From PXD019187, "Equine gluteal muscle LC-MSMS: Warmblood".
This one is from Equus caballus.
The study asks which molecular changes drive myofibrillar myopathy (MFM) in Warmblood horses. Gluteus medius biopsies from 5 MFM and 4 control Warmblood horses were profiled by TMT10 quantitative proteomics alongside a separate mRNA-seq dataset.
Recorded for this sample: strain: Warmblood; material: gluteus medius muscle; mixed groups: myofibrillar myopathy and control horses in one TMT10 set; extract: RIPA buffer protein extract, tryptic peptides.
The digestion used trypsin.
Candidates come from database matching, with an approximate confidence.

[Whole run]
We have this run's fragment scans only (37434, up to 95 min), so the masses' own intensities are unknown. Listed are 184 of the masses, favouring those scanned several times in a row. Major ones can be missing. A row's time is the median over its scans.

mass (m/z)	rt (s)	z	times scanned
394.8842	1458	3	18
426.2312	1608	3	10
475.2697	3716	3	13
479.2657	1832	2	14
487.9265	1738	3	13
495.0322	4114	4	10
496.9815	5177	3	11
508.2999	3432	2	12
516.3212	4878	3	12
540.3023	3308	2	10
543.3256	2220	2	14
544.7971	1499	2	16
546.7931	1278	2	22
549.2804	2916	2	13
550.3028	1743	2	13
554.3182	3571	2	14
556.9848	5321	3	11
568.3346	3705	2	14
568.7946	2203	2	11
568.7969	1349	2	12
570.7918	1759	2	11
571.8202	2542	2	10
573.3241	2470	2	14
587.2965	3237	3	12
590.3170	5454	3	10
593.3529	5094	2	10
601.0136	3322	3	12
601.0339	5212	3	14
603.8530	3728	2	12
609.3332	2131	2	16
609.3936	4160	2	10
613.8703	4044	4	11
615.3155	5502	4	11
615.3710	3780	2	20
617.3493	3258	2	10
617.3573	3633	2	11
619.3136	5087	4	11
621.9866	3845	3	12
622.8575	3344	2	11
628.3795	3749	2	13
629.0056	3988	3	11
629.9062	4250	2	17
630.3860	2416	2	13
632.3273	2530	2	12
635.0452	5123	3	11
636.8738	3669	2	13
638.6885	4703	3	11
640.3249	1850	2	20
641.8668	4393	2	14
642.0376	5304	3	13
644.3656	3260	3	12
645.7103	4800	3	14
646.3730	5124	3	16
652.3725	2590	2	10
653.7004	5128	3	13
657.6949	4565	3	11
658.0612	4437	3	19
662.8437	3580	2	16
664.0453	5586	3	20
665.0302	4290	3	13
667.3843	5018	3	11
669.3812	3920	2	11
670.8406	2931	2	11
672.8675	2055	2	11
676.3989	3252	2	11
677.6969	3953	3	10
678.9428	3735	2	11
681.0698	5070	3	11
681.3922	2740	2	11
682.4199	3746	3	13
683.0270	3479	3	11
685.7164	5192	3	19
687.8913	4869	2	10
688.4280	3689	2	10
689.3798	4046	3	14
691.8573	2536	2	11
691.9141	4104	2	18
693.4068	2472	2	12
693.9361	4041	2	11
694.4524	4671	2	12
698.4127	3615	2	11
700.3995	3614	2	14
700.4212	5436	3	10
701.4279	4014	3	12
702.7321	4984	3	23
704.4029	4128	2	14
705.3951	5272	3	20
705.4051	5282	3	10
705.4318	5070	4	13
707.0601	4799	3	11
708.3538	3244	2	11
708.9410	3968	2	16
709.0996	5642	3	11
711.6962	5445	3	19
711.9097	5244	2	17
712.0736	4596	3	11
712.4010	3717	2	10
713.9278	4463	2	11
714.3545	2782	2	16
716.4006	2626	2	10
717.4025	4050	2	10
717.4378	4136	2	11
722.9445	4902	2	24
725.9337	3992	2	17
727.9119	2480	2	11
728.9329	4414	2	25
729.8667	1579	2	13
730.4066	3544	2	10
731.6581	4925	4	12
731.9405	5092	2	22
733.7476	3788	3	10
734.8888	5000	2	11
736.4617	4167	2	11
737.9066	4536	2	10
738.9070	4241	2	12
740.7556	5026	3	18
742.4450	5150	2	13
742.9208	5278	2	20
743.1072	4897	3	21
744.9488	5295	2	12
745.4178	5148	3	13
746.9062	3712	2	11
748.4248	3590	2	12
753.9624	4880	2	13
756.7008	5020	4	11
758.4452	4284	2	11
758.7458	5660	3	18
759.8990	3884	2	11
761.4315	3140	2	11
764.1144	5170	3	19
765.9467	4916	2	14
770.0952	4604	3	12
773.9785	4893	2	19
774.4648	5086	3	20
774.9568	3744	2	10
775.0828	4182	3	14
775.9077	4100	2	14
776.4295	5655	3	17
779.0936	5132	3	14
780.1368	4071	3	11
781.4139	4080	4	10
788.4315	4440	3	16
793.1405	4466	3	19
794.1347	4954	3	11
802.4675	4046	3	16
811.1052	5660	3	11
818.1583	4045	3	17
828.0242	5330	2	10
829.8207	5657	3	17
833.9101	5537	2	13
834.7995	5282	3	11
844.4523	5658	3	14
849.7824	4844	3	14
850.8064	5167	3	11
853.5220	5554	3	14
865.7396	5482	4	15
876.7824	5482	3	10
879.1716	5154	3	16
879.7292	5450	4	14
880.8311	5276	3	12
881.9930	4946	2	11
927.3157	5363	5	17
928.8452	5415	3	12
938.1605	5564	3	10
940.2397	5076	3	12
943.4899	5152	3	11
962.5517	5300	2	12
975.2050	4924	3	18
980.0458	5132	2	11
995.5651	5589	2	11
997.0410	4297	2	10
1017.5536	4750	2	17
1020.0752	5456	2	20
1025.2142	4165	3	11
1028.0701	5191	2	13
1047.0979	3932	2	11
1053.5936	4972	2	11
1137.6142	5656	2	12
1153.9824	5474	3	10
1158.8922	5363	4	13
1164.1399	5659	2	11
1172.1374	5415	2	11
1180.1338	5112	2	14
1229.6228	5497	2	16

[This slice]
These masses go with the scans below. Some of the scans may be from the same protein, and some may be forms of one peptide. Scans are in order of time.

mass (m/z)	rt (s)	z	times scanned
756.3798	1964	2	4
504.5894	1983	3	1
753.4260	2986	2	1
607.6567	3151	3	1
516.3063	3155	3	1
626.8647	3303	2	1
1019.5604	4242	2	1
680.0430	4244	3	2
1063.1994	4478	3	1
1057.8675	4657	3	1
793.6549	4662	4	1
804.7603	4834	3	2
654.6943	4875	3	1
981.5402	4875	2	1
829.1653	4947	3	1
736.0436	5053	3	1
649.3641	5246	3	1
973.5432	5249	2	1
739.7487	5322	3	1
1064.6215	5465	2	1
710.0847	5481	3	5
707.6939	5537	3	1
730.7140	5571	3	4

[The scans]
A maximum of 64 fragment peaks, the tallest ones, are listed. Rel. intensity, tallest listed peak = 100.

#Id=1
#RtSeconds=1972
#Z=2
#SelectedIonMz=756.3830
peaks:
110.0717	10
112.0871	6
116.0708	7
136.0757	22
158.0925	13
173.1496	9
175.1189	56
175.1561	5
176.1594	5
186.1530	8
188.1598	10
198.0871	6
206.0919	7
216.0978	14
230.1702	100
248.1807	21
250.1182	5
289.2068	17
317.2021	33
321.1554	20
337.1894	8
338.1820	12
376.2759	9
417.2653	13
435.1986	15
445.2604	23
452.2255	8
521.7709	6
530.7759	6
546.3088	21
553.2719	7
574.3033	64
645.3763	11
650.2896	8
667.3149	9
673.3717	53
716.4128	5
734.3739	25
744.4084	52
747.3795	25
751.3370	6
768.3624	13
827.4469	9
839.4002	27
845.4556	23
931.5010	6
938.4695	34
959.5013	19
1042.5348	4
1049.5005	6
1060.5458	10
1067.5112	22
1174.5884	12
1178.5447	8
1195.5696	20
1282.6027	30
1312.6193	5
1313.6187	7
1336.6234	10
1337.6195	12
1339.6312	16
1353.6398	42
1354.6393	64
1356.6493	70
Proposed peptide: [TMT6plex]-SQEVATNTNYR (prob. 99%)
Annotation:
* 112.0871 = immonium R-NH3
* 136.0757 = immonium Y
* 158.0925 = y1-NH3
* 175.1189 = y1
* 198.0871 = int. TN-H2O
* 216.0978 = int. TN
* 230.1702 = tag ion
* 289.2068 = a1
* 317.2021 = b1
* 321.1554 = y2-NH3
* 338.1820 = y2
* 417.2653 = a2
* 435.1986 = y3-NH3
* 445.2604 = b2
* 452.2255 = y3
* 546.3088 = a3
* 553.2719 = y4
* 574.3033 = b3
* 645.3763 = a4
* 650.2896 = y5-NH3
* 667.3149 = y5
* 673.3717 = b4
* 716.4128 = a5
* 744.4084 = b5
* 747.3795 = precursor-H2O++
* 751.3370 = y6-NH3
* 768.3624 = y6
* 827.4469 = b6-H2O
* 839.4002 = y7
* 845.4556 = b6
* 931.5010 = a7
* 938.4695 = y8
* 959.5013 = b7
* 1042.5348 = b8-H2O
* 1049.5005 = y9-H2O
* 1060.5458 = b8
* 1067.5112 = y9
* 1174.5884 = b9
* 1178.5447 = y10-NH3
* 1195.5696 = y10

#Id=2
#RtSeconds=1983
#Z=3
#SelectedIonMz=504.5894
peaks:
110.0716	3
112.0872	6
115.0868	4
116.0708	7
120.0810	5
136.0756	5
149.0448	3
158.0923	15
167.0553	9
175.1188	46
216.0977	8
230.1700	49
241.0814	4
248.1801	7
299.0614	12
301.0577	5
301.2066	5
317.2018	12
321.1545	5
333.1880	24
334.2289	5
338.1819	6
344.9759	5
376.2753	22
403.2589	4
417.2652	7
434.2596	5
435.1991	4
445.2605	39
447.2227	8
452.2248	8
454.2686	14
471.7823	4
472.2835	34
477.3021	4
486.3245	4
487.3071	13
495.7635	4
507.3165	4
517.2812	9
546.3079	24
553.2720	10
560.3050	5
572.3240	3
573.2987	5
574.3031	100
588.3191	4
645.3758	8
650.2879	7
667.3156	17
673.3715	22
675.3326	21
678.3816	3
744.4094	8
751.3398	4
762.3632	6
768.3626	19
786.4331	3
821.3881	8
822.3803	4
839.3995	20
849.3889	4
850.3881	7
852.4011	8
Same neutral mass as scan 1, at another charge and at about the same time. Shared peaks include that scan's b5, y1, y2, y3, y4, y5, y6 and y7.
Proposed peptide: [TMT6plex]-SQEVATNTNYR (prob. 99%)
Annotation:
* 112.0872 = immonium R-NH3
* 136.0756 = immonium Y
* 158.0923 = y1-NH3
* 175.1188 = y1
* 216.0977 = int. TN
* 230.1700 = tag ion
* 317.2018 = b1
* 321.1545 = y2-NH3
* 338.1819 = y2
* 417.2652 = a2
* 435.1991 = y3-NH3
* 445.2605 = b2
* 452.2248 = y3
* 546.3079 = a3
* 553.2720 = y4
* 574.3031 = b3
* 645.3758 = a4
* 650.2879 = y5-NH3
* 667.3156 = y5
* 673.3715 = b4
* 744.4094 = b5
* 751.3398 = y6-NH3
* 768.3626 = y6
* 821.3881 = y7-H2O
* 822.3803 = y7-NH3
* 839.3995 = y7

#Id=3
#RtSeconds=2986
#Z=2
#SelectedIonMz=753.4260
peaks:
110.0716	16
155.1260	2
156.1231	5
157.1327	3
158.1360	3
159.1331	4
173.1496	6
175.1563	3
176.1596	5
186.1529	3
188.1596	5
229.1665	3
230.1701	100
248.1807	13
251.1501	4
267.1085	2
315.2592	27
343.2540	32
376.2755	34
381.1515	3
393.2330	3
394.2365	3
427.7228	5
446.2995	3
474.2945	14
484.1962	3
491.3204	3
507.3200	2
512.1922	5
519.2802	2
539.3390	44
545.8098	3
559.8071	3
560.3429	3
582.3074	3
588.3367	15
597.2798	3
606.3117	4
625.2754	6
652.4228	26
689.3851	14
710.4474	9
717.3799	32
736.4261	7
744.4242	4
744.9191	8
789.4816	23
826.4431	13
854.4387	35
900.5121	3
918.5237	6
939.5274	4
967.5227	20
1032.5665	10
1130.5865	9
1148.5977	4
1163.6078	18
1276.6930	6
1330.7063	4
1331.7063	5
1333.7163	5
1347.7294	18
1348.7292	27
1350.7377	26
Proposed peptide: [TMT6plex]-IMNEHLYK[TMT6plex] (prob. 99%)
Annotation:
* 110.0716 = immonium H
* 230.1701 = tag ion
* 251.1501 = int. HL
* 267.1085 = int. EH
* 315.2592 = a1
* 343.2540 = b1
* 376.2755 = y1
* 381.1515 = int. NEH
* 427.7228 = b5++
* 446.2995 = a2
* 474.2945 = b2
* 512.1922 = int. MNEH
* 539.3390 = y2
* 560.3429 = a3
* 582.3074 = y7++
* 588.3367 = b3
* 652.4228 = y3
* 689.3851 = a4
* 717.3799 = b4
* 744.4242 = precursor-H2O++
* 744.9191 = precursor-NH3++
* 789.4816 = y4
* 826.4431 = a5
* 854.4387 = b5
* 900.5121 = y5-H2O
* 918.5237 = y5
* 939.5274 = a6
* 967.5227 = b6
* 1032.5665 = y6
* 1130.5865 = b7
* 1163.6078 = y7

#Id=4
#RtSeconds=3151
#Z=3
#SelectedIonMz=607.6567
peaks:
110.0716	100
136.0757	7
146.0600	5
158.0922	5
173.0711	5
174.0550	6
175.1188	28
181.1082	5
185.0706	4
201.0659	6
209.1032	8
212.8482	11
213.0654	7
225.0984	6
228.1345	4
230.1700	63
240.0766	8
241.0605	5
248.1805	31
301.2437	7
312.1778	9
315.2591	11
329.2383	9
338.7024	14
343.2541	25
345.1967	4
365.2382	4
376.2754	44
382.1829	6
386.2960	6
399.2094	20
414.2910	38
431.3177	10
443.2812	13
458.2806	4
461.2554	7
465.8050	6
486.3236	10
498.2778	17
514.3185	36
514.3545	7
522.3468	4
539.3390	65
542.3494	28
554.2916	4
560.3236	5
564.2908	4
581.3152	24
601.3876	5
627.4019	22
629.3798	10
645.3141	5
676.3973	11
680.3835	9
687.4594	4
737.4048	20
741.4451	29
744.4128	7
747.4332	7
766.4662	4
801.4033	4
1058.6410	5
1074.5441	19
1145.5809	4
Proposed peptide: [TMT6plex]-VNALNMSDAHYK[TMT6plex] (prob. 99%)
Annotation:
* 110.0716 = immonium H
* 136.0757 = immonium Y
* 181.1082 = int. AH-CO
* 209.1032 = int. AH
* 228.1345 = int. LN
* 230.1700 = tag ion
* 301.2437 = a1
* 329.2383 = b1
* 338.7024 = y3++
* 376.2754 = y1
* 443.2812 = b2
* 486.3236 = a3
* 514.3185 = b3
* 539.3390 = y2
* 627.4019 = b4
* 676.3973 = y3
* 741.4451 = b5
* 747.4332 = y4
* 1074.5441 = b8
* 1145.5809 = b9

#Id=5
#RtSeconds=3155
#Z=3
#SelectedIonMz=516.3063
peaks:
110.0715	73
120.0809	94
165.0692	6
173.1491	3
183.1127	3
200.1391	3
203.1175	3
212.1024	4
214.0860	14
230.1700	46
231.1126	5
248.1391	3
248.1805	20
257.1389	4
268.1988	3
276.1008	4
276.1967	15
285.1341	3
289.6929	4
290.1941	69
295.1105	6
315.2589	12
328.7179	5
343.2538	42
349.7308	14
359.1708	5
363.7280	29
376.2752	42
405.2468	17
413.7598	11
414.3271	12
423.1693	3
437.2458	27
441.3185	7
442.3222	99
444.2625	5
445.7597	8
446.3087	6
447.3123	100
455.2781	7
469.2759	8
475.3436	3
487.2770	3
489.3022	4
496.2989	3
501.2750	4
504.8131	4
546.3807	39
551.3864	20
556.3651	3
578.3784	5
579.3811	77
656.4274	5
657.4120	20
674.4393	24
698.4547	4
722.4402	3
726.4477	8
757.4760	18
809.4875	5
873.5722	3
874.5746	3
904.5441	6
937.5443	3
Proposed peptide: [TMT6plex]-LVHFM[Oxidation]QVAK[TMT6plex] (prob. 99%)
Annotation:
* 110.0715 = immonium H
* 120.0809 = immonium F
* 230.1700 = tag ion
* 257.1389 = int. HF-CO
* 276.1008 = int. M[Oxidation]Q
* 285.1341 = int. HF
* 290.1941 = b3++
* 295.1105 = int. FM[Oxidation]
* 315.2589 = a1
* 343.2538 = b1
* 363.7280 = b4++
* 376.2752 = y1
* 414.3271 = a2
* 423.1693 = int. FM[Oxidation]Q
* 437.2458 = b5++
* 442.3222 = b2
* 447.3123 = y2
* 501.2750 = b6++
* 546.3807 = y3
* 551.3864 = a3
* 579.3811 = b3
* 656.4274 = y4-H2O
* 657.4120 = y4-NH3
* 674.4393 = y4
* 698.4547 = a4
* 726.4477 = b4
* 757.4760 = y5-CH4SO
* 809.4875 = b5-CH4SO
* 904.5441 = y6-CH4SO
* 937.5443 = b6-CH4SO

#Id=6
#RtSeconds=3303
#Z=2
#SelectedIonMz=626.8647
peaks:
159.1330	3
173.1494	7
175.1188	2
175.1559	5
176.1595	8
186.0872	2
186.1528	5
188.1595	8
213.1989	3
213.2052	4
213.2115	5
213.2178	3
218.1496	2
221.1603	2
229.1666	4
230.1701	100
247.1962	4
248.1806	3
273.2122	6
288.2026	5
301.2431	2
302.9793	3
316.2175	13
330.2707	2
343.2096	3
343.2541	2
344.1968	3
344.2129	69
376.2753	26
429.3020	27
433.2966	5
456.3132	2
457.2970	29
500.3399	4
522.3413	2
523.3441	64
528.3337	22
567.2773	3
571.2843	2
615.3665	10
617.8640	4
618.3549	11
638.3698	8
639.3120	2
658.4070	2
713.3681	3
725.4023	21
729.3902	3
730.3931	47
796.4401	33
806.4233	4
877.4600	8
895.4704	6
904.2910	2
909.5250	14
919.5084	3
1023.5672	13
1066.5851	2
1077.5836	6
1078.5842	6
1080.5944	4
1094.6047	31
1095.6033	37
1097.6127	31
Proposed peptide: [TMT6plex]-NIASDFK[TMT6plex] (prob. 99%)
Annotation:
* 230.1701 = tag ion
* 316.2175 = a1
* 344.2129 = b1
* 376.2753 = y1
* 429.3020 = a2
* 457.2970 = b2
* 500.3399 = a3
* 523.3441 = y2
* 528.3337 = b3
* 615.3665 = b4
* 617.8640 = precursor-H2O++
* 618.3549 = precursor-NH3++
* 638.3698 = y3
* 713.3681 = b5-NH3
* 725.4023 = y4
* 730.3931 = b5
* 796.4401 = y5
* 877.4600 = b6
* 909.5250 = y6

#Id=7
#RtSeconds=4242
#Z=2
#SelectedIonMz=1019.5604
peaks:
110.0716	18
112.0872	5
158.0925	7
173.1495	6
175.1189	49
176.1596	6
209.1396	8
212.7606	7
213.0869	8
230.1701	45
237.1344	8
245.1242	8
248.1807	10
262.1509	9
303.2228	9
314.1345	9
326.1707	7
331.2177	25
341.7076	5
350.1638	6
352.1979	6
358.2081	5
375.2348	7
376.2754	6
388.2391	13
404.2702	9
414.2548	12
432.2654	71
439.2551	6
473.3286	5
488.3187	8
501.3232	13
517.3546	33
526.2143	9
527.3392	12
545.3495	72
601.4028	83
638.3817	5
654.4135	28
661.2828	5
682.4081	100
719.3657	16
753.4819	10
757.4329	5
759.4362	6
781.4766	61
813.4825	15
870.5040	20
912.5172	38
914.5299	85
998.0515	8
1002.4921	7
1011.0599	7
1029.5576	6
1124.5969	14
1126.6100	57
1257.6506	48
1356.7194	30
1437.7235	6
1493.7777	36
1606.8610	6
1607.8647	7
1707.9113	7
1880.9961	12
Proposed peptide: [TMT6plex]-TTIHVMPDTPDILLSR (prob. 99%)
Annotation:
* 110.0716 = immonium H
* 112.0872 = immonium R-NH3
* 158.0925 = y1-NH3
* 175.1189 = y1
* 209.1396 = int. HV-CO
* 213.0869 = int. PD
* 230.1701 = tag ion
* 237.1344 = int. HV
* 245.1242 = y2-NH3
* 262.1509 = y2
* 303.2228 = a1
* 314.1345 = int. PDT
* 326.1707 = int. PDI
* 331.2177 = b1
* 352.1979 = int. TIH
* 358.2081 = y3-NH3
* 375.2348 = y3
* 404.2702 = a2
* 414.2548 = b2-H2O
* 432.2654 = b2
* 439.2551 = int. PDIL
* 488.3187 = y4
* 517.3546 = a3
* 526.2143 = int. PDTPD
* 527.3392 = b3-H2O
* 545.3495 = b3
* 601.4028 = y5
* 654.4135 = a4
* 682.4081 = b4
* 719.3657 = b11++
* 753.4819 = a5
* 781.4766 = b5
* 813.4825 = y7
* 912.5172 = b6
* 914.5299 = y8
* 1029.5576 = y9
* 1124.5969 = b8
* 1126.6100 = y10
* 1257.6506 = y11
* 1356.7194 = y12
* 1437.7235 = b11
* 1493.7777 = y13
* 1606.8610 = y14
* 1607.8647 = y14 M+1
* 1707.9113 = y15

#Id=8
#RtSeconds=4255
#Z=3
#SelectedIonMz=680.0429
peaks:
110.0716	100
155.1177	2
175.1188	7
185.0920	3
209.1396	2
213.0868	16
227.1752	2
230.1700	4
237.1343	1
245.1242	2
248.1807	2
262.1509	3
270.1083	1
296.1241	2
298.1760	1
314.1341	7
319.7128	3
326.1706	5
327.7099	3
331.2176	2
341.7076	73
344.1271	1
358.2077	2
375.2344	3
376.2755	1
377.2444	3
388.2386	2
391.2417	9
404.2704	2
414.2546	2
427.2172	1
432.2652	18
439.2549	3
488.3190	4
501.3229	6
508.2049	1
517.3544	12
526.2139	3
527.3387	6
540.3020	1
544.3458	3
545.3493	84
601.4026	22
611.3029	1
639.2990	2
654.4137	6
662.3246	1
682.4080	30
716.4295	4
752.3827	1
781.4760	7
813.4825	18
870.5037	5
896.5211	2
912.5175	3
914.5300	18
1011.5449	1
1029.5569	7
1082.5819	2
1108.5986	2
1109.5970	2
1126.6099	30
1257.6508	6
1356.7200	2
Same neutral mass as scan 7, at another charge and at about the same time. Recurring here: that scan's y4, y5, y7, y8, y9, y10, y11 and y12.
Proposed peptide: [TMT6plex]-TTIHVMPDTPDILLSR (prob. 99%)
Annotation:
* 110.0716 = immonium H
* 175.1188 = y1
* 185.0920 = int. PD-CO
* 209.1396 = int. HV-CO
* 213.0868 = int. PD
* 227.1752 = int. IL
* 230.1700 = tag ion
* 237.1343 = int. HV
* 245.1242 = y2-NH3
* 262.1509 = y2
* 296.1241 = int. PDT-H2O
* 314.1341 = int. PDT
* 326.1706 = int. PDI
* 331.2176 = b1
* 341.7076 = b4++
* 344.1271 = int. MPD
* 358.2077 = y3-NH3
* 375.2344 = y3
* 391.2417 = b5++
* 404.2704 = a2
* 414.2546 = b2-H2O
* 427.2172 = int. TPDI
* 432.2652 = b2
* 439.2549 = int. PDIL
* 488.3190 = y4
* 517.3544 = a3
* 526.2139 = int. PDTPD
* 527.3387 = b3-H2O
* 545.3493 = b3
* 601.4026 = y5
* 639.2990 = int. PDTPDI
* 654.4137 = a4
* 682.4080 = b4
* 716.4295 = y6
* 781.4760 = b5
* 813.4825 = y7
* 896.5211 = y8-H2O
* 912.5175 = b6
* 914.5300 = y8
* 1011.5449 = y9-H2O
* 1029.5569 = y9
* 1108.5986 = y10-H2O
* 1109.5970 = y10-H2O M+1
* 1126.6099 = y10
* 1257.6508 = y11
* 1356.7200 = y12

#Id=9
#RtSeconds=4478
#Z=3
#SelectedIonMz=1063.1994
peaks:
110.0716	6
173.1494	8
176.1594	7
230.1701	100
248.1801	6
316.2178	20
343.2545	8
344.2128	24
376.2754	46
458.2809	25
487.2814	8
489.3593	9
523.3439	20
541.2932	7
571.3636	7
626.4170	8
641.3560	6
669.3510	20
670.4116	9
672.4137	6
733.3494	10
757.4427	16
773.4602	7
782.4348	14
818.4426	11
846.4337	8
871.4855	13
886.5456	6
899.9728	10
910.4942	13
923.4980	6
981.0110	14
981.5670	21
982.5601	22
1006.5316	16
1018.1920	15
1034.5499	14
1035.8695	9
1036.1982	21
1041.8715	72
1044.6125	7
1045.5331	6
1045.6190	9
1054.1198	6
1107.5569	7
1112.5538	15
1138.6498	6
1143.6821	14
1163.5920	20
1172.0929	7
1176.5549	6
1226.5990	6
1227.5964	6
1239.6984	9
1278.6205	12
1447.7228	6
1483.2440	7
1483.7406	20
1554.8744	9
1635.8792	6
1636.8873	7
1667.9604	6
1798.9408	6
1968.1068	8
Proposed peptide: [TMT6plex]-NM[Oxidation]NQIQSDNVYK[TMT6plex]DEYNSFFK[TMT6plex] (prob. 99%)
Annotation:
* 230.1701 = tag ion
* 316.2178 = a1
* 344.2128 = b1
* 376.2754 = y1
* 523.3439 = y2
* 541.2932 = b3-CH4SO
* 669.3510 = b4-CH4SO
* 670.4116 = y3
* 733.3494 = b4
* 757.4427 = y4
* 782.4348 = b5-CH4SO
* 818.4426 = y9++
* 846.4337 = b5
* 871.4855 = y5
* 899.9728 = y10++
* 910.4942 = b6-CH4SO
* 1006.5316 = y12++
* 1034.5499 = y6
* 1041.8715 = precursor-CH4SO+++
* 1107.5569 = y14++
* 1112.5538 = b8-CH4SO
* 1163.5920 = y7
* 1176.5549 = b8
* 1226.5990 = b9-CH4SO
* 1227.5964 = b9-CH4SO M+1
* 1278.6205 = y8
* 1635.8792 = y9
* 1636.8873 = y9 M+1
* 1798.9408 = y10

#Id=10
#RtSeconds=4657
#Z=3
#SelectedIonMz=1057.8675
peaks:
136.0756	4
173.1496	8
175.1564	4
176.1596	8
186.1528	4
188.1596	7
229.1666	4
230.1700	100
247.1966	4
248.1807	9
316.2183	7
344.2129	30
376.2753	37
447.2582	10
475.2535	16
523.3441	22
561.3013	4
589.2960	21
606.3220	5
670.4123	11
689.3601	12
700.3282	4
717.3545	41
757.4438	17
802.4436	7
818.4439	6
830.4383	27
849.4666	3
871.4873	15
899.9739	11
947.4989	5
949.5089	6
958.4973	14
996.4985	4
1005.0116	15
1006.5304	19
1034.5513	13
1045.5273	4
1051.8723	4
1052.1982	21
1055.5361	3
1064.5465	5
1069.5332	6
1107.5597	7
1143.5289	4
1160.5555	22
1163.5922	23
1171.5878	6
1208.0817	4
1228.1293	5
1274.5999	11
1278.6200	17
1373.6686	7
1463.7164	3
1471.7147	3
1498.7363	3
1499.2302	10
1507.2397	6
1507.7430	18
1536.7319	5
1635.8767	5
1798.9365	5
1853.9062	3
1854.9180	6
Compared with scan 9, this peptide measures about 16.00 Da lighter. Recurring here: that scan's y7, y8, y9, y9++, y10, y10++, y12++ and y14++. Moved by the same mass: that scan's b4 to 717.3545, b5 to 830.4383, b8 to 1160.5555.
Proposed peptide: [TMT6plex]-NMNQIQSDNVYK[TMT6plex]DEYNSFFK[TMT6plex] (prob. 99%)
Annotation:
* 136.0756 = immonium Y
* 230.1700 = tag ion
* 316.2183 = a1
* 344.2129 = b1
* 376.2753 = y1
* 447.2582 = a2
* 475.2535 = b2
* 523.3441 = y2
* 561.3013 = a3
* 589.2960 = b3
* 670.4123 = y3
* 689.3601 = a4
* 700.3282 = b4-NH3
* 717.3545 = b4
* 757.4438 = y4
* 802.4436 = a5
* 818.4439 = y9++
* 830.4383 = b5
* 871.4873 = y5
* 899.9739 = y10++
* 947.4989 = b12++
* 949.5089 = y11++
* 958.4973 = b6
* 996.4985 = b13-NH3++
* 1005.0116 = b13++
* 1006.5304 = y12++
* 1034.5513 = y6
* 1045.5273 = b7
* 1051.8723 = precursor-H2O+++
* 1052.1982 = precursor-NH3+++
* 1055.5361 = y13-NH3++
* 1069.5332 = b14++
* 1107.5597 = y14++
* 1143.5289 = b8-NH3
* 1160.5555 = b8
* 1163.5922 = y7
* 1171.5878 = y15++
* 1208.0817 = b16++
* 1228.1293 = y16++
* 1274.5999 = b9
* 1278.6200 = y8
* 1373.6686 = b10
* 1536.7319 = b11
* 1635.8767 = y9
* 1798.9365 = y10

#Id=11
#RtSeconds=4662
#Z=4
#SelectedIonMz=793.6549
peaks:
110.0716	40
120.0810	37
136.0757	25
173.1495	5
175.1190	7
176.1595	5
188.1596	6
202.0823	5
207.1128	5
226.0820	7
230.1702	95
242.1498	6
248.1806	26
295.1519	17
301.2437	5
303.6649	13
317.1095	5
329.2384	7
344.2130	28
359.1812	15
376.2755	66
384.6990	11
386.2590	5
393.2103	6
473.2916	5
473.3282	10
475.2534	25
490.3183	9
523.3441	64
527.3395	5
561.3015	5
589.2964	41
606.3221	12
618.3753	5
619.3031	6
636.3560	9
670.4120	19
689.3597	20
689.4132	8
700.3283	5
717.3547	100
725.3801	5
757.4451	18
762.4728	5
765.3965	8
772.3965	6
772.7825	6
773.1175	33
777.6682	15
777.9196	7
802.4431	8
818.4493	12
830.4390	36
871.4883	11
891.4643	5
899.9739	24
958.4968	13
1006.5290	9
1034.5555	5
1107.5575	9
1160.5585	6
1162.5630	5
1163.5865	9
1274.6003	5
The same neutral mass as scan 10, at another charge and at about the same time. Recurring here: that scan's y4, y5, y6, y7, y9++, y10++, y12++ and y14++.
Proposed peptide: [TMT6plex]-NMNQIQSDNVYK[TMT6plex]DEYNSFFK[TMT6plex] (prob. 99%)
Annotation:
* 120.0810 = immonium F
* 136.0757 = immonium Y
* 202.0823 = int. NS
* 230.1702 = tag ion
* 242.1498 = int. QI
* 317.1095 = int. SDN
* 344.2130 = b1
* 376.2755 = y1
* 473.2916 = int. K[TMT6plex]D
* 475.2534 = b2
* 523.3441 = y2
* 561.3015 = a3
* 589.2964 = b3
* 636.3560 = int. YK[TMT6plex]D
* 670.4120 = y3
* 689.3597 = a4
* 700.3283 = b4-NH3
* 717.3547 = b4
* 757.4451 = y4
* 765.3965 = int. YK[TMT6plex]DE
* 802.4431 = a5
* 818.4493 = y9++
* 830.4390 = b5
* 871.4883 = y5
* 891.4643 = y10-NH3++
* 899.9739 = y10++
* 958.4968 = b6
* 1006.5290 = y12++
* 1034.5555 = y6
* 1107.5575 = y14++
* 1160.5585 = b8
* 1163.5865 = y7
* 1274.6003 = b9

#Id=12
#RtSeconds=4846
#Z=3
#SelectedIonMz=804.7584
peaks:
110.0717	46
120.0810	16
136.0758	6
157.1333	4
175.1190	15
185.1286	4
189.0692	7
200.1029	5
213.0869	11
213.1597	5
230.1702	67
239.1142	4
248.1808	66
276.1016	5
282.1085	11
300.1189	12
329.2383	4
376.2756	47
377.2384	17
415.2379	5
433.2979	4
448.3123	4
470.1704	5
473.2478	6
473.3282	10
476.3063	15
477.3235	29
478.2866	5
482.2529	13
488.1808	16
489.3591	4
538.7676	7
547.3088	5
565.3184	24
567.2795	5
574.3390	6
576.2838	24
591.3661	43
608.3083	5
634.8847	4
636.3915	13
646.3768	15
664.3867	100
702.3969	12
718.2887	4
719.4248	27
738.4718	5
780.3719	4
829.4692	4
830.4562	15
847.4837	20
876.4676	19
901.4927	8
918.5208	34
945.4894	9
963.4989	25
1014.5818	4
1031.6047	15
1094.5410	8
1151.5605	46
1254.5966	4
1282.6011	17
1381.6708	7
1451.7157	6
Proposed peptide: [TMT6plex]-FTSVPDSMGMVLAQQNTK[TMT6plex] (prob. 99%)
Annotation:
* 120.0810 = immonium F
* 157.1333 = int. LA-CO
* 185.1286 = int. LA
* 189.0692 = int. MG
* 200.1029 = int. AQ
* 213.0869 = int. PD
* 213.1597 = int. VL
* 230.1702 = tag ion
* 276.1016 = int. SMG
* 282.1085 = int. PDS-H2O
* 300.1189 = int. PDS
* 376.2756 = y1
* 377.2384 = b1
* 415.2379 = y5-H2O++
* 477.3235 = y2
* 478.2866 = b2
* 488.1808 = int. PDSMG
* 547.3088 = b3-H2O
* 565.3184 = b3
* 574.3390 = y3-NH3
* 591.3661 = y3
* 636.3915 = a4
* 646.3768 = b4-H2O
* 664.3867 = b4
* 702.3969 = y4-NH3
* 719.4248 = y4
* 829.4692 = y5-H2O
* 830.4562 = y5-NH3
* 847.4837 = y5
* 876.4676 = b6
* 901.4927 = y6-NH3
* 918.5208 = y6
* 945.4894 = b7-H2O
* 963.4989 = b7
* 1014.5818 = y7-NH3
* 1031.6047 = y7
* 1094.5410 = b8
* 1151.5605 = b9
* 1254.5966 = a10
* 1282.6011 = b10
* 1381.6708 = b11

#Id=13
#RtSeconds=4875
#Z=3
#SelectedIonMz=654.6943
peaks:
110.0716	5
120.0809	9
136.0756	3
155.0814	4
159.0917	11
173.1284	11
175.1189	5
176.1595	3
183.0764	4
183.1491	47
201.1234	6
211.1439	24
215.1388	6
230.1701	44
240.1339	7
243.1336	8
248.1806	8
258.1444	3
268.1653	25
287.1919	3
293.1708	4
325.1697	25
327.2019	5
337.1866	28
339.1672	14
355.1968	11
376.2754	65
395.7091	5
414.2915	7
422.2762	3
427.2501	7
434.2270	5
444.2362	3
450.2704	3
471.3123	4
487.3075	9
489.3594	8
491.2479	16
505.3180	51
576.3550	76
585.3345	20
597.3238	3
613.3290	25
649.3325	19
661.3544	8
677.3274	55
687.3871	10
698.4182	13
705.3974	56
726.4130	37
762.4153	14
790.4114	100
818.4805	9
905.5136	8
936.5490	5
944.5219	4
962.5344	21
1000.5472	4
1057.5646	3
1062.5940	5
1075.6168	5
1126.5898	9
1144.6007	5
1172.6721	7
Proposed peptide: [TMT6plex]-GM[Oxidation]GWLPLGSLEAEK[TMT6plex] (prob. 99%)
Annotation:
* 159.0917 = immonium W
* 173.1284 = int. SL-CO
* 183.1491 = int. LP-CO
* 201.1234 = int. SL
* 211.1439 = int. LP
* 215.1388 = int. LE-CO
* 230.1701 = tag ion
* 240.1339 = int. LGS-H2O
* 243.1336 = int. LE
* 258.1444 = int. LGS
* 268.1653 = int. PLG
* 287.1919 = b1
* 355.1968 = int. PLGS
* 376.2754 = y1
* 427.2501 = b3-CH4SO
* 434.2270 = b2
* 487.3075 = y2-H2O
* 491.2479 = b3
* 505.3180 = y2
* 576.3550 = y3
* 597.3238 = int. PLGSLE
* 613.3290 = b4-CH4SO
* 649.3325 = a4
* 677.3274 = b4
* 687.3871 = y4-H2O
* 705.3974 = y4
* 726.4130 = b5-CH4SO
* 762.4153 = a5
* 790.4114 = b5
* 818.4805 = y5
* 905.5136 = y6
* 936.5490 = b7-CH4SO
* 944.5219 = y7-H2O
* 962.5344 = y7
* 1000.5472 = b7
* 1057.5646 = b8
* 1075.6168 = y8
* 1126.5898 = b9-H2O
* 1144.6007 = b9
* 1172.6721 = y9

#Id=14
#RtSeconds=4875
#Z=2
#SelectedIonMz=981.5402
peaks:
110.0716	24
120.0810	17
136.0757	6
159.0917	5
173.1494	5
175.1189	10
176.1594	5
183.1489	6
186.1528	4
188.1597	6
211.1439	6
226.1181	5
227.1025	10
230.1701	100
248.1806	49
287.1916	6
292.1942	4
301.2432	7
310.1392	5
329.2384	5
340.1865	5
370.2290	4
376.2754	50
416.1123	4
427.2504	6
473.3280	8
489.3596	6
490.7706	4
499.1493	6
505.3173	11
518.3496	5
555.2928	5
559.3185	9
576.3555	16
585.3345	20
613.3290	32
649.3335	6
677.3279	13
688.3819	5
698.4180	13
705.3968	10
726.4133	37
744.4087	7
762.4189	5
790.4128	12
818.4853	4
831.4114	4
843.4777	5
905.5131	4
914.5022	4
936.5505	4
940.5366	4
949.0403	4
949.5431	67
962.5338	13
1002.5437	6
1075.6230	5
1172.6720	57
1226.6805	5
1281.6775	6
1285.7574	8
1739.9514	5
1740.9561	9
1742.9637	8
The same neutral mass as scan 13, in a different charge state and at about the same time. Shared peaks include that scan's y2, y3, y4, y5, y6, y7, y8 and y9.
Proposed peptide: [TMT6plex]-GM[Oxidation]GWLPLGSLEAEK[TMT6plex] (prob. 99%)
Annotation:
* 159.0917 = immonium W
* 230.1701 = tag ion
* 287.1916 = b1
* 370.2290 = b2-CH4SO
* 376.2754 = y1
* 427.2504 = b3-CH4SO
* 505.3173 = y2
* 576.3555 = y3
* 613.3290 = b4-CH4SO
* 649.3335 = a4
* 677.3279 = b4
* 705.3968 = y4
* 726.4133 = b5-CH4SO
* 762.4189 = a5
* 790.4128 = b5
* 818.4853 = y5
* 905.5131 = y6
* 936.5505 = b7-CH4SO
* 949.5431 = precursor-CH4SO++
* 962.5338 = y7
* 1075.6230 = y8
* 1172.6720 = y9
* 1285.7574 = y10

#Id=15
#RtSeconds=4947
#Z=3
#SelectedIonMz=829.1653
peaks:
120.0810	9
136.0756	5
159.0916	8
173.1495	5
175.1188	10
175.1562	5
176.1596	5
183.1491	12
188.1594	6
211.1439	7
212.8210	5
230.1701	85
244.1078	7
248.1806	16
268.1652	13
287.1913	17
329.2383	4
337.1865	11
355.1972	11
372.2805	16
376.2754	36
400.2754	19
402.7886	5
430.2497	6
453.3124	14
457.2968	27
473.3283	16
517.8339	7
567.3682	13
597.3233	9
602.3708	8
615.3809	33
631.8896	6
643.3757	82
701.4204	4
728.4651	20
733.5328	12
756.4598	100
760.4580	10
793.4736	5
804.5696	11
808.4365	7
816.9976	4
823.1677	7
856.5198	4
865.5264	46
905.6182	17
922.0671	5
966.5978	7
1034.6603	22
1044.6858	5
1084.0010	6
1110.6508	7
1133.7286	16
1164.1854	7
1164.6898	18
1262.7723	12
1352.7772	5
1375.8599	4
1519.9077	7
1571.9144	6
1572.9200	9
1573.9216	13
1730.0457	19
Proposed peptide: [TMT6plex]-GIGWIPLGSLEVETAK[TMT6plex]K[TMT6plex] (prob. 99%)
Annotation:
* 159.0916 = immonium W
* 183.1491 = int. IP-CO
* 211.1439 = int. IP
* 230.1701 = tag ion
* 244.1078 = int. GW
* 268.1652 = int. PLG
* 287.1913 = b1
* 355.1972 = int. PLGS
* 372.2805 = a2
* 376.2754 = y1
* 400.2754 = b2
* 402.7886 = y3++
* 453.3124 = y4++
* 457.2968 = b3
* 517.8339 = y5++
* 567.3682 = y6++
* 597.3233 = int. PLGSLE
* 615.3809 = a4
* 631.8896 = y7++
* 643.3757 = b4
* 728.4651 = a5
* 733.5328 = y2
* 756.4598 = b5
* 760.4580 = y10++
* 804.5696 = y3
* 816.9976 = y11++
* 823.1677 = precursor-H2O+++
* 856.5198 = y12-H2O++
* 865.5264 = y12++
* 905.6182 = y4
* 922.0671 = y13++
* 966.5978 = b7
* 1034.6603 = y5
* 1110.6508 = b9
* 1133.7286 = y6
* 1262.7723 = y7
* 1352.7772 = b11
* 1375.8599 = y8
* 1519.9077 = y10
* 1730.0457 = y12

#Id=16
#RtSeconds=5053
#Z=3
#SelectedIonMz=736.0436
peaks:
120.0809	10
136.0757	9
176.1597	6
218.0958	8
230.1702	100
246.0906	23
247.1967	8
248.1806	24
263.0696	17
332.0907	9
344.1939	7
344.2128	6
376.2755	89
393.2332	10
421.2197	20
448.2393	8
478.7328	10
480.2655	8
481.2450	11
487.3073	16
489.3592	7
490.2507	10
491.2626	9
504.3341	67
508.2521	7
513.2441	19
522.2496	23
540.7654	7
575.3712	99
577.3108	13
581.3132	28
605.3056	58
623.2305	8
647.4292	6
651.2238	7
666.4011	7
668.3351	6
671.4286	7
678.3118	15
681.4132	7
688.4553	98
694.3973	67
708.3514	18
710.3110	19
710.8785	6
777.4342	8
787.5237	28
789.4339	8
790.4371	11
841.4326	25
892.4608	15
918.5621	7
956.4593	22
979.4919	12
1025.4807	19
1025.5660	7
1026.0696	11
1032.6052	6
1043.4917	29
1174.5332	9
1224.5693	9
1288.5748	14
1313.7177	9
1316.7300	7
Proposed peptide: [TMT6plex]-YSTLM[Oxidation]DSMNMVLAQK[TMT6plex] (prob. 99%)
Annotation:
* 136.0757 = immonium Y
* 218.0958 = int. MN-CO
* 230.1702 = tag ion
* 246.0906 = int. MN
* 263.0696 = int. M[Oxidation]D
* 376.2755 = y1
* 393.2332 = b1
* 480.2655 = b2
* 487.3073 = y2-NH3
* 504.3341 = y2
* 575.3712 = y3
* 581.3132 = b3
* 605.3056 = y14+++
* 666.4011 = a4
* 671.4286 = y4-NH3
* 688.4553 = y4
* 694.3973 = b4
* 777.4342 = b5-CH4SO
* 787.5237 = y5
* 841.4326 = b5
* 892.4608 = b6-CH4SO
* 918.5621 = y6
* 956.4593 = b6
* 979.4919 = b7-CH4SO
* 1025.4807 = b7-H2O
* 1032.6052 = y7
* 1043.4917 = b7
* 1174.5332 = b8
* 1224.5693 = b9-CH4SO
* 1288.5748 = b9

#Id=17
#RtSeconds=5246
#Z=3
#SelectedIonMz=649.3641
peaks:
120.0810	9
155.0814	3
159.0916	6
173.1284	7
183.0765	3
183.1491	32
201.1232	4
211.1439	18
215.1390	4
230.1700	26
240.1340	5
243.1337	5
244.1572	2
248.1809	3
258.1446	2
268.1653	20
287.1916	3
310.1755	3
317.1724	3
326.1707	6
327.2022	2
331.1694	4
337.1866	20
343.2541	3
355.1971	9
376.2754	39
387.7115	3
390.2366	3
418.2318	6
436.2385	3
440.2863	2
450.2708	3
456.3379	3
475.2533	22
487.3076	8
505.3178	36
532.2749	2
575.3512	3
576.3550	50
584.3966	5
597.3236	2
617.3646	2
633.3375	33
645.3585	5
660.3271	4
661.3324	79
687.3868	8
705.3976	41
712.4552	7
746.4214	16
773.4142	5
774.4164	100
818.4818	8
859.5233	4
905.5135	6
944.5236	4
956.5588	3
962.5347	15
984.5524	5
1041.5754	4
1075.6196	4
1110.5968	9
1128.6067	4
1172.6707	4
Relative to scan 13, the neutral mass is about 15.99 Da lighter. Shared peaks include that scan's y2, y3, y4, y5, y6, y7, y8 and y9. Shifted by that mass: scan 13's b2 to 418.2318, b3 to 475.2533, b4 to 661.3324, b5 to 774.4164, b7 to 984.5524.
Proposed peptide: [TMT6plex]-GMGWLPLGSLEAEK[TMT6plex] (prob. 99%)
Annotation:
* 159.0916 = immonium W
* 173.1284 = int. SL-CO
* 183.1491 = int. LP-CO
* 201.1232 = int. SL
* 211.1439 = int. LP
* 215.1390 = int. LE-CO
* 230.1700 = tag ion
* 240.1340 = int. LGS-H2O
* 243.1337 = int. LE
* 244.1572 = y2-H2O++
* 258.1446 = int. LGS
* 268.1653 = int. PLG
* 287.1916 = b1
* 355.1971 = int. PLGS
* 376.2754 = y1
* 390.2366 = a2
* 418.2318 = b2
* 475.2533 = b3
* 487.3076 = y2-H2O
* 505.3178 = y2
* 576.3550 = y3
* 597.3236 = int. PLGSLE
* 633.3375 = a4
* 661.3324 = b4
* 687.3868 = y4-H2O
* 705.3976 = y4
* 746.4214 = a5
* 774.4164 = b5
* 818.4818 = y5
* 905.5135 = y6
* 944.5236 = y7-H2O
* 956.5588 = a7
* 962.5347 = y7
* 984.5524 = b7
* 1041.5754 = b8
* 1075.6196 = y8
* 1110.5968 = b9-H2O
* 1128.6067 = b9
* 1172.6707 = y9

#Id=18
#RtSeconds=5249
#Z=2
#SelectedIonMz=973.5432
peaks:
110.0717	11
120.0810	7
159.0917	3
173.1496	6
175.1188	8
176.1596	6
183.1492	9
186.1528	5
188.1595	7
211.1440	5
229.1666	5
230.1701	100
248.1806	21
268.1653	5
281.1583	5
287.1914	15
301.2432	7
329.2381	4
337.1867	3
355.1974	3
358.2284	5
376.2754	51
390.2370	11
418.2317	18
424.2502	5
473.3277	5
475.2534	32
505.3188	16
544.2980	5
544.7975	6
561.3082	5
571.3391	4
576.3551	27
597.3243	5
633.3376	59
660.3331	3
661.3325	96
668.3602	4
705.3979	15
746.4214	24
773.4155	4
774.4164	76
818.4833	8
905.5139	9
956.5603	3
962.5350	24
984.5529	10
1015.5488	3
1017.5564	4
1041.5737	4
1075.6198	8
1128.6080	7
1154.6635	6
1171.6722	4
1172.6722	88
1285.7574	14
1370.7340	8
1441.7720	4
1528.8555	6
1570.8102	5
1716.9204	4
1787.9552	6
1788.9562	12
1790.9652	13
The same neutral mass as scan 17, at another charge and at about the same time. The peaks in common include that scan's y2, y3, y4, y5, y6, y7, y8 and y9.
Proposed peptide: [TMT6plex]-GMGWLPLGSLEAEK[TMT6plex] (prob. 99%)
Annotation:
* 159.0917 = immonium W
* 183.1492 = int. LP-CO
* 211.1440 = int. LP
* 230.1701 = tag ion
* 268.1653 = int. PLG
* 287.1914 = b1
* 355.1974 = int. PLGS
* 376.2754 = y1
* 390.2370 = a2
* 418.2317 = b2
* 475.2534 = b3
* 505.3188 = y2
* 576.3551 = y3
* 597.3243 = int. PLGSLE
* 633.3376 = a4
* 661.3325 = b4
* 705.3979 = y4
* 746.4214 = a5
* 774.4164 = b5
* 818.4833 = y5
* 905.5139 = y6
* 956.5603 = a7
* 962.5350 = y7
* 984.5529 = b7
* 1041.5737 = b8
* 1075.6198 = y8
* 1128.6080 = b9
* 1154.6635 = y9-H2O
* 1172.6722 = y9
* 1285.7574 = y10
* 1370.7340 = b11
* 1441.7720 = b12
* 1528.8555 = y12
* 1570.8102 = b13

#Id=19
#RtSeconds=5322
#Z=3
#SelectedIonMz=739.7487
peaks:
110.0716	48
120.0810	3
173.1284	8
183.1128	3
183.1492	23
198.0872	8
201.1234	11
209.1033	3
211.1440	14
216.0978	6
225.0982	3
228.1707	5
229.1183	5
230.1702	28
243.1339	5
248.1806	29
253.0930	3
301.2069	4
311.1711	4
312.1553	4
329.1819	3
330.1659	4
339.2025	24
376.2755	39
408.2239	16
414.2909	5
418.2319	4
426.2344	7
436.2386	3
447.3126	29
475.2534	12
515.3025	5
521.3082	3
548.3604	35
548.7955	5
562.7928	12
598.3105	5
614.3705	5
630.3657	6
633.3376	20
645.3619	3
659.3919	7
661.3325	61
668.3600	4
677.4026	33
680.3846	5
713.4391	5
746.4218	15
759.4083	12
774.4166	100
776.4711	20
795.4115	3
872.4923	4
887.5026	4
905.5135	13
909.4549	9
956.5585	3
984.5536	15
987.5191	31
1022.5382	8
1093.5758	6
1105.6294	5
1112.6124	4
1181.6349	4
Proposed peptide: [TMT6plex]-GMGWIPIQSLEVETAK[TMT6plex] (prob. 99%)
Annotation:
* 173.1284 = int. SL-CO
* 183.1128 = int. SL-H2O
* 183.1492 = int. IP-CO
* 198.0872 = int. QS-H2O
* 201.1234 = int. SL
* 211.1440 = int. IP
* 216.0978 = int. QS
* 229.1183 = int. EV
* 230.1702 = tag ion
* 243.1339 = int. LE
* 311.1711 = int. IQS-H2O
* 312.1553 = int. SLE-H2O
* 329.1819 = int. IQS
* 330.1659 = int. SLE
* 339.2025 = y4++
* 376.2755 = y1
* 418.2319 = b2
* 426.2344 = int. PIQS
* 447.3126 = y2
* 475.2534 = b3
* 548.3604 = y3
* 633.3376 = a4
* 659.3919 = y4-H2O
* 661.3325 = b4
* 668.3600 = int. PIQSLE
* 677.4026 = y4
* 746.4218 = a5
* 774.4166 = b5
* 776.4711 = y5
* 887.5026 = y6-H2O
* 905.5135 = y6
* 956.5585 = a7
* 984.5536 = b7
* 1105.6294 = y8
* 1112.6124 = b8
* 1181.6349 = b9-H2O

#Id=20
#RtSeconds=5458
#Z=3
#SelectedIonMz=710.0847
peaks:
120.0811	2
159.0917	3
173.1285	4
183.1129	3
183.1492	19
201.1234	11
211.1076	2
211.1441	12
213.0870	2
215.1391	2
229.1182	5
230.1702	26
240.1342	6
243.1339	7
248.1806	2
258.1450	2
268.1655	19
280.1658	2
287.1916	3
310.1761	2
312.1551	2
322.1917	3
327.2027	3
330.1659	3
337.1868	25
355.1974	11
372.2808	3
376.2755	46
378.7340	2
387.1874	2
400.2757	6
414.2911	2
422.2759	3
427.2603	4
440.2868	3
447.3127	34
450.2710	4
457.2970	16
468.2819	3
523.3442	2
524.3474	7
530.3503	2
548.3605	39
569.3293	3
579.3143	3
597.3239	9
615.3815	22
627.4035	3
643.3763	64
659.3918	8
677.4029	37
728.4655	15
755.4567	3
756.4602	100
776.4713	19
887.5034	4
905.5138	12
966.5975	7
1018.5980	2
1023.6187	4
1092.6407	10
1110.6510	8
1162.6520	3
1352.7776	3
Relative to scan 15, the neutral mass is about 357.24 Da lighter. Recurring here: that scan's b2, b3, b4, b5, b7, b9, b11 and y1. Moved by the same mass: that scan's y5 to 677.4029 (y4 here), y6 to 776.4713 (y5 here), y7 to 905.5138 (y6 here), y8 to 1018.5980 (y7 here), y10 to 1162.6520 (y9 here).
Proposed peptide: [TMT6plex]-GIGWIPLGSLEVETAK[TMT6plex] (prob. 99%)
Annotation:
* 159.0917 = immonium W
* 173.1285 = int. SL-CO
* 183.1129 = int. SL-H2O
* 183.1492 = int. IP-CO
* 201.1234 = int. SL
* 211.1076 = int. EV-H2O
* 211.1441 = int. IP
* 215.1391 = int. LE-CO
* 229.1182 = int. EV
* 230.1702 = tag ion
* 240.1342 = int. LGS-H2O
* 243.1339 = int. LE
* 258.1450 = int. LGS
* 268.1655 = int. PLG
* 287.1916 = b1
* 312.1551 = int. SLE-H2O
* 330.1659 = int. SLE
* 355.1974 = int. PLGS
* 372.2808 = a2
* 376.2755 = y1
* 387.1874 = int. GSLE
* 400.2757 = b2
* 447.3127 = y2
* 457.2970 = b3
* 468.2819 = int. PLGSL
* 530.3503 = y3-H2O
* 548.3605 = y3
* 597.3239 = int. PLGSLE
* 615.3815 = a4
* 643.3763 = b4
* 659.3918 = y4-H2O
* 677.4029 = y4
* 728.4655 = a5
* 756.4602 = b5
* 776.4713 = y5
* 887.5034 = y6-H2O
* 905.5138 = y6
* 966.5975 = b7
* 1018.5980 = y7
* 1023.6187 = b8
* 1092.6407 = b9-H2O
* 1110.6510 = b9
* 1162.6520 = y9
* 1352.7776 = b11

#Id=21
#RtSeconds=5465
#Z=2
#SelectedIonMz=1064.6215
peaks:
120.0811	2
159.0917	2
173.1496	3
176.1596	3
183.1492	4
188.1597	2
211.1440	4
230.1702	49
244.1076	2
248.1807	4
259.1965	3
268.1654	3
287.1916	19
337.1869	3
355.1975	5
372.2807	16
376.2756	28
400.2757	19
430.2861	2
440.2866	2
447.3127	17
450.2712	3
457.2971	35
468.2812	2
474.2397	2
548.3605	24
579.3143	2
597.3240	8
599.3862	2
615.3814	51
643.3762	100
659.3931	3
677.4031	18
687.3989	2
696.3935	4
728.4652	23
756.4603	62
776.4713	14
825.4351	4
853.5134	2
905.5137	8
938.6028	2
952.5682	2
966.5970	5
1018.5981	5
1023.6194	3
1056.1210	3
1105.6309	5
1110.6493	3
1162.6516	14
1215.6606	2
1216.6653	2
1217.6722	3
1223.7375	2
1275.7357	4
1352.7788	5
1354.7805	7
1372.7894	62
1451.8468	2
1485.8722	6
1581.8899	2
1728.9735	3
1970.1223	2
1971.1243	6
Same neutral mass as scan 20, at another charge and at about the same time. Recurring here: scan 20's y1, y2, y3, y4, y5, y6, y7 and y9.
Proposed peptide: [TMT6plex]-GIGWIPLGSLEVETAK[TMT6plex] (prob. 99%)
Annotation:
* 159.0917 = immonium W
* 183.1492 = int. IP-CO
* 211.1440 = int. IP
* 230.1702 = tag ion
* 244.1076 = int. GW
* 259.1965 = a1
* 268.1654 = int. PLG
* 287.1916 = b1
* 355.1975 = int. PLGS
* 372.2807 = a2
* 376.2756 = y1
* 400.2757 = b2
* 430.2861 = y2-NH3
* 447.3127 = y2
* 457.2971 = b3
* 468.2812 = int. PLGSL
* 548.3605 = y3
* 597.3240 = int. PLGSLE
* 615.3814 = a4
* 643.3762 = b4
* 659.3931 = y4-H2O
* 677.4031 = y4
* 728.4652 = a5
* 756.4603 = b5
* 776.4713 = y5
* 853.5134 = b6
* 905.5137 = y6
* 938.6028 = a7
* 966.5970 = b7
* 1018.5981 = y7
* 1023.6194 = b8
* 1056.1210 = precursor-NH3++
* 1105.6309 = y8
* 1110.6493 = b9
* 1162.6516 = y9
* 1223.7375 = b10
* 1275.7357 = y10
* 1352.7788 = b11
* 1354.7805 = y11-H2O
* 1372.7894 = y11
* 1451.8468 = b12
* 1485.8722 = y12
* 1728.9735 = y14

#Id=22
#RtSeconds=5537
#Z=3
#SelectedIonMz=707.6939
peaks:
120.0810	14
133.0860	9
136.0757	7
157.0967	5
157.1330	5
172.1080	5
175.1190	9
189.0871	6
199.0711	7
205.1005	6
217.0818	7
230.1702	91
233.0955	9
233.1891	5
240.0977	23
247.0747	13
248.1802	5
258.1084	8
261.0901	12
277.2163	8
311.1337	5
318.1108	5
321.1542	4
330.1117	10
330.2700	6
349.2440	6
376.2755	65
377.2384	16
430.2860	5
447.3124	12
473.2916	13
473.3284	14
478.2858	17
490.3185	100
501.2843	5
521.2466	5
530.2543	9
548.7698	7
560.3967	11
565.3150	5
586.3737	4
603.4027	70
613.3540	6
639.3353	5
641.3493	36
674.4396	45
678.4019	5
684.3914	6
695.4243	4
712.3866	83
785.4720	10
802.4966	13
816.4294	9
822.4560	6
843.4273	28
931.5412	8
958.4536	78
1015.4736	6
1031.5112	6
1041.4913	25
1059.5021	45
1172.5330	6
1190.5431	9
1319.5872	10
Proposed peptide: [TMT6plex]-FTYAMDTMEQALNK[TMT6plex] (prob. 99%)
Annotation:
* 120.0810 = immonium F
* 136.0757 = immonium Y
* 189.0871 = int. DT-CO
* 199.0711 = int. DT-H2O
* 205.1005 = int. TM-CO
* 217.0818 = int. DT
* 230.1702 = tag ion
* 233.0955 = int. TM
* 240.0977 = int. EQ-H2O
* 247.0747 = int. MD
* 258.1084 = int. EQ
* 261.0901 = int. ME
* 318.1108 = int. AMD
* 349.2440 = a1
* 376.2755 = y1
* 377.2384 = b1
* 473.2916 = y2-NH3
* 478.2858 = b2
* 490.3185 = y2
* 586.3737 = y3-NH3
* 603.4027 = y3
* 613.3540 = a3
* 641.3493 = b3
* 674.4396 = y4
* 684.3914 = a4
* 712.3866 = b4
* 785.4720 = y5-NH3
* 802.4966 = y5
* 843.4273 = b5
* 931.5412 = y6
* 958.4536 = b6
* 1031.5112 = a7
* 1041.4913 = b7-H2O
* 1059.5021 = b7
* 1172.5330 = b8-H2O
* 1190.5431 = b8
* 1319.5872 = b9

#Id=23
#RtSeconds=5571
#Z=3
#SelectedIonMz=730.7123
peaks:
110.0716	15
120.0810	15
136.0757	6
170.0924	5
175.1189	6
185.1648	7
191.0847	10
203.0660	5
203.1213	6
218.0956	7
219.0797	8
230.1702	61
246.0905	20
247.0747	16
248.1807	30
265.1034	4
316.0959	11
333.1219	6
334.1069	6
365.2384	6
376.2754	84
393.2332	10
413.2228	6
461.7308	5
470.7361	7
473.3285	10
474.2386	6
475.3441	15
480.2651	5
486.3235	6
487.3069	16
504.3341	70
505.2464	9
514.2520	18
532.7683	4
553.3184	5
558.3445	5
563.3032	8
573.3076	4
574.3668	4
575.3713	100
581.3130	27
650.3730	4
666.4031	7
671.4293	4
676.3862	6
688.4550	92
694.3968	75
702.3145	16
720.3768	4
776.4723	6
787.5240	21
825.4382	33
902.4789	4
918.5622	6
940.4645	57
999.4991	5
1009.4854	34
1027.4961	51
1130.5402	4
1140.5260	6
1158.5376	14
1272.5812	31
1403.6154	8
Against scan 16, the neutral mass is about 15.99 Da lighter. Shared peaks include that scan's b3, b4, y1, y2, y3, y4, y5 and y6. Shifted by that mass: scan 16's b5 to 825.4382, b6 to 940.4645, b7 to 1027.4961, b8 to 1158.5376, b9 to 1272.5812.
Proposed peptide: [TMT6plex]-YSTLMDSMNMVLAQK[TMT6plex] (prob. 99%)
Annotation:
* 136.0757 = immonium Y
* 191.0847 = int. SM-CO
* 203.0660 = int. DS
* 218.0956 = int. MN-CO
* 219.0797 = int. SM
* 230.1702 = tag ion
* 246.0905 = int. MN
* 247.0747 = int. MD
* 316.0959 = int. MDS-H2O
* 333.1219 = int. SMN
* 334.1069 = int. MDS
* 365.2384 = a1
* 376.2754 = y1
* 393.2332 = b1
* 480.2651 = b2
* 486.3235 = y2-H2O
* 487.3069 = y2-NH3
* 504.3341 = y2
* 553.3184 = a3
* 558.3445 = y3-NH3
* 563.3032 = b3-H2O
* 575.3713 = y3
* 581.3130 = b3
* 666.4031 = a4
* 671.4293 = y4-NH3
* 676.3862 = b4-H2O
* 688.4550 = y4
* 694.3968 = b4
* 787.5240 = y5
* 825.4382 = b5
* 918.5622 = y6
* 940.4645 = b6
* 999.4991 = a7
* 1009.4854 = b7-H2O
* 1027.4961 = b7
* 1130.5402 = a8
* 1140.5260 = b8-H2O
* 1158.5376 = b8
* 1272.5812 = b9
* 1403.6154 = b10

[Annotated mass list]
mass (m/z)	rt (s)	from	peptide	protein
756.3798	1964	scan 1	[TMT6plex]-SQEVATNTNYR	NEB
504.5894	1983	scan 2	[TMT6plex]-SQEVATNTNYR	NEB
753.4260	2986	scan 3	[TMT6plex]-IMNEHLYK[TMT6plex]	NEB
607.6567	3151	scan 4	[TMT6plex]-VNALNMSDAHYK[TMT6plex]	NEB
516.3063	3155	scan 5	[TMT6plex]-LVHFM[Oxidation]QVAK[TMT6plex]	NEB
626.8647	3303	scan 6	[TMT6plex]-NIASDFK[TMT6plex]	NEB
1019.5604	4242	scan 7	[TMT6plex]-TTIHVMPDTPDILLSR	NEB
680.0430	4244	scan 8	[TMT6plex]-TTIHVMPDTPDILLSR	NEB
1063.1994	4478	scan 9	[TMT6plex]-NM[Oxidation]NQIQSDNVYK[TMT6plex]DEYNSFFK[TMT6plex]	NEB
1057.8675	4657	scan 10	[TMT6plex]-NMNQIQSDNVYK[TMT6plex]DEYNSFFK[TMT6plex]	NEB
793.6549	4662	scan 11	[TMT6plex]-NMNQIQSDNVYK[TMT6plex]DEYNSFFK[TMT6plex]	NEB
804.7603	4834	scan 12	[TMT6plex]-FTSVPDSMGMVLAQQNTK[TMT6plex]	NEB
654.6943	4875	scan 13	[TMT6plex]-GM[Oxidation]GWLPLGSLEAEK[TMT6plex]	NEB
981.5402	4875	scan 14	[TMT6plex]-GM[Oxidation]GWLPLGSLEAEK[TMT6plex]	NEB
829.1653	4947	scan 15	[TMT6plex]-GIGWIPLGSLEVETAK[TMT6plex]K[TMT6plex]	NEB
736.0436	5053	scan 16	[TMT6plex]-YSTLM[Oxidation]DSMNMVLAQK[TMT6plex]	NEB
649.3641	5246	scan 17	[TMT6plex]-GMGWLPLGSLEAEK[TMT6plex]	NEB
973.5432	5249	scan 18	[TMT6plex]-GMGWLPLGSLEAEK[TMT6plex]	NEB
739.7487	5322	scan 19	[TMT6plex]-GMGWIPIQSLEVETAK[TMT6plex]	NEB
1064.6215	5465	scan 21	[TMT6plex]-GIGWIPLGSLEVETAK[TMT6plex]	NEB
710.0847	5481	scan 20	[TMT6plex]-GIGWIPLGSLEVETAK[TMT6plex]	NEB
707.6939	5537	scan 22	[TMT6plex]-FTYAMDTMEQALNK[TMT6plex]	NEB
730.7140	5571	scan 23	[TMT6plex]-YSTLMDSMNMVLAQK[TMT6plex]	NEB

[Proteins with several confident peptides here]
- Scans 1, 2, 3, 4, 5, 6, 7, 8, 9, 10, 11, 12, 13, 14, 15, 16, 17, 18, 19, 20, 21, 22 and 23: 14 peptides of Nebulin (NEB, F6U1P4). These scans cover residues 1422-1458, 1477-1494, 1526-1537, 1565-1571, 1636-1646, 1686-1701, 1721-1734, 1754-1769, 1839-1847, 1930-1943, 1965-1979 and 1983-1990 of its 8067 residues.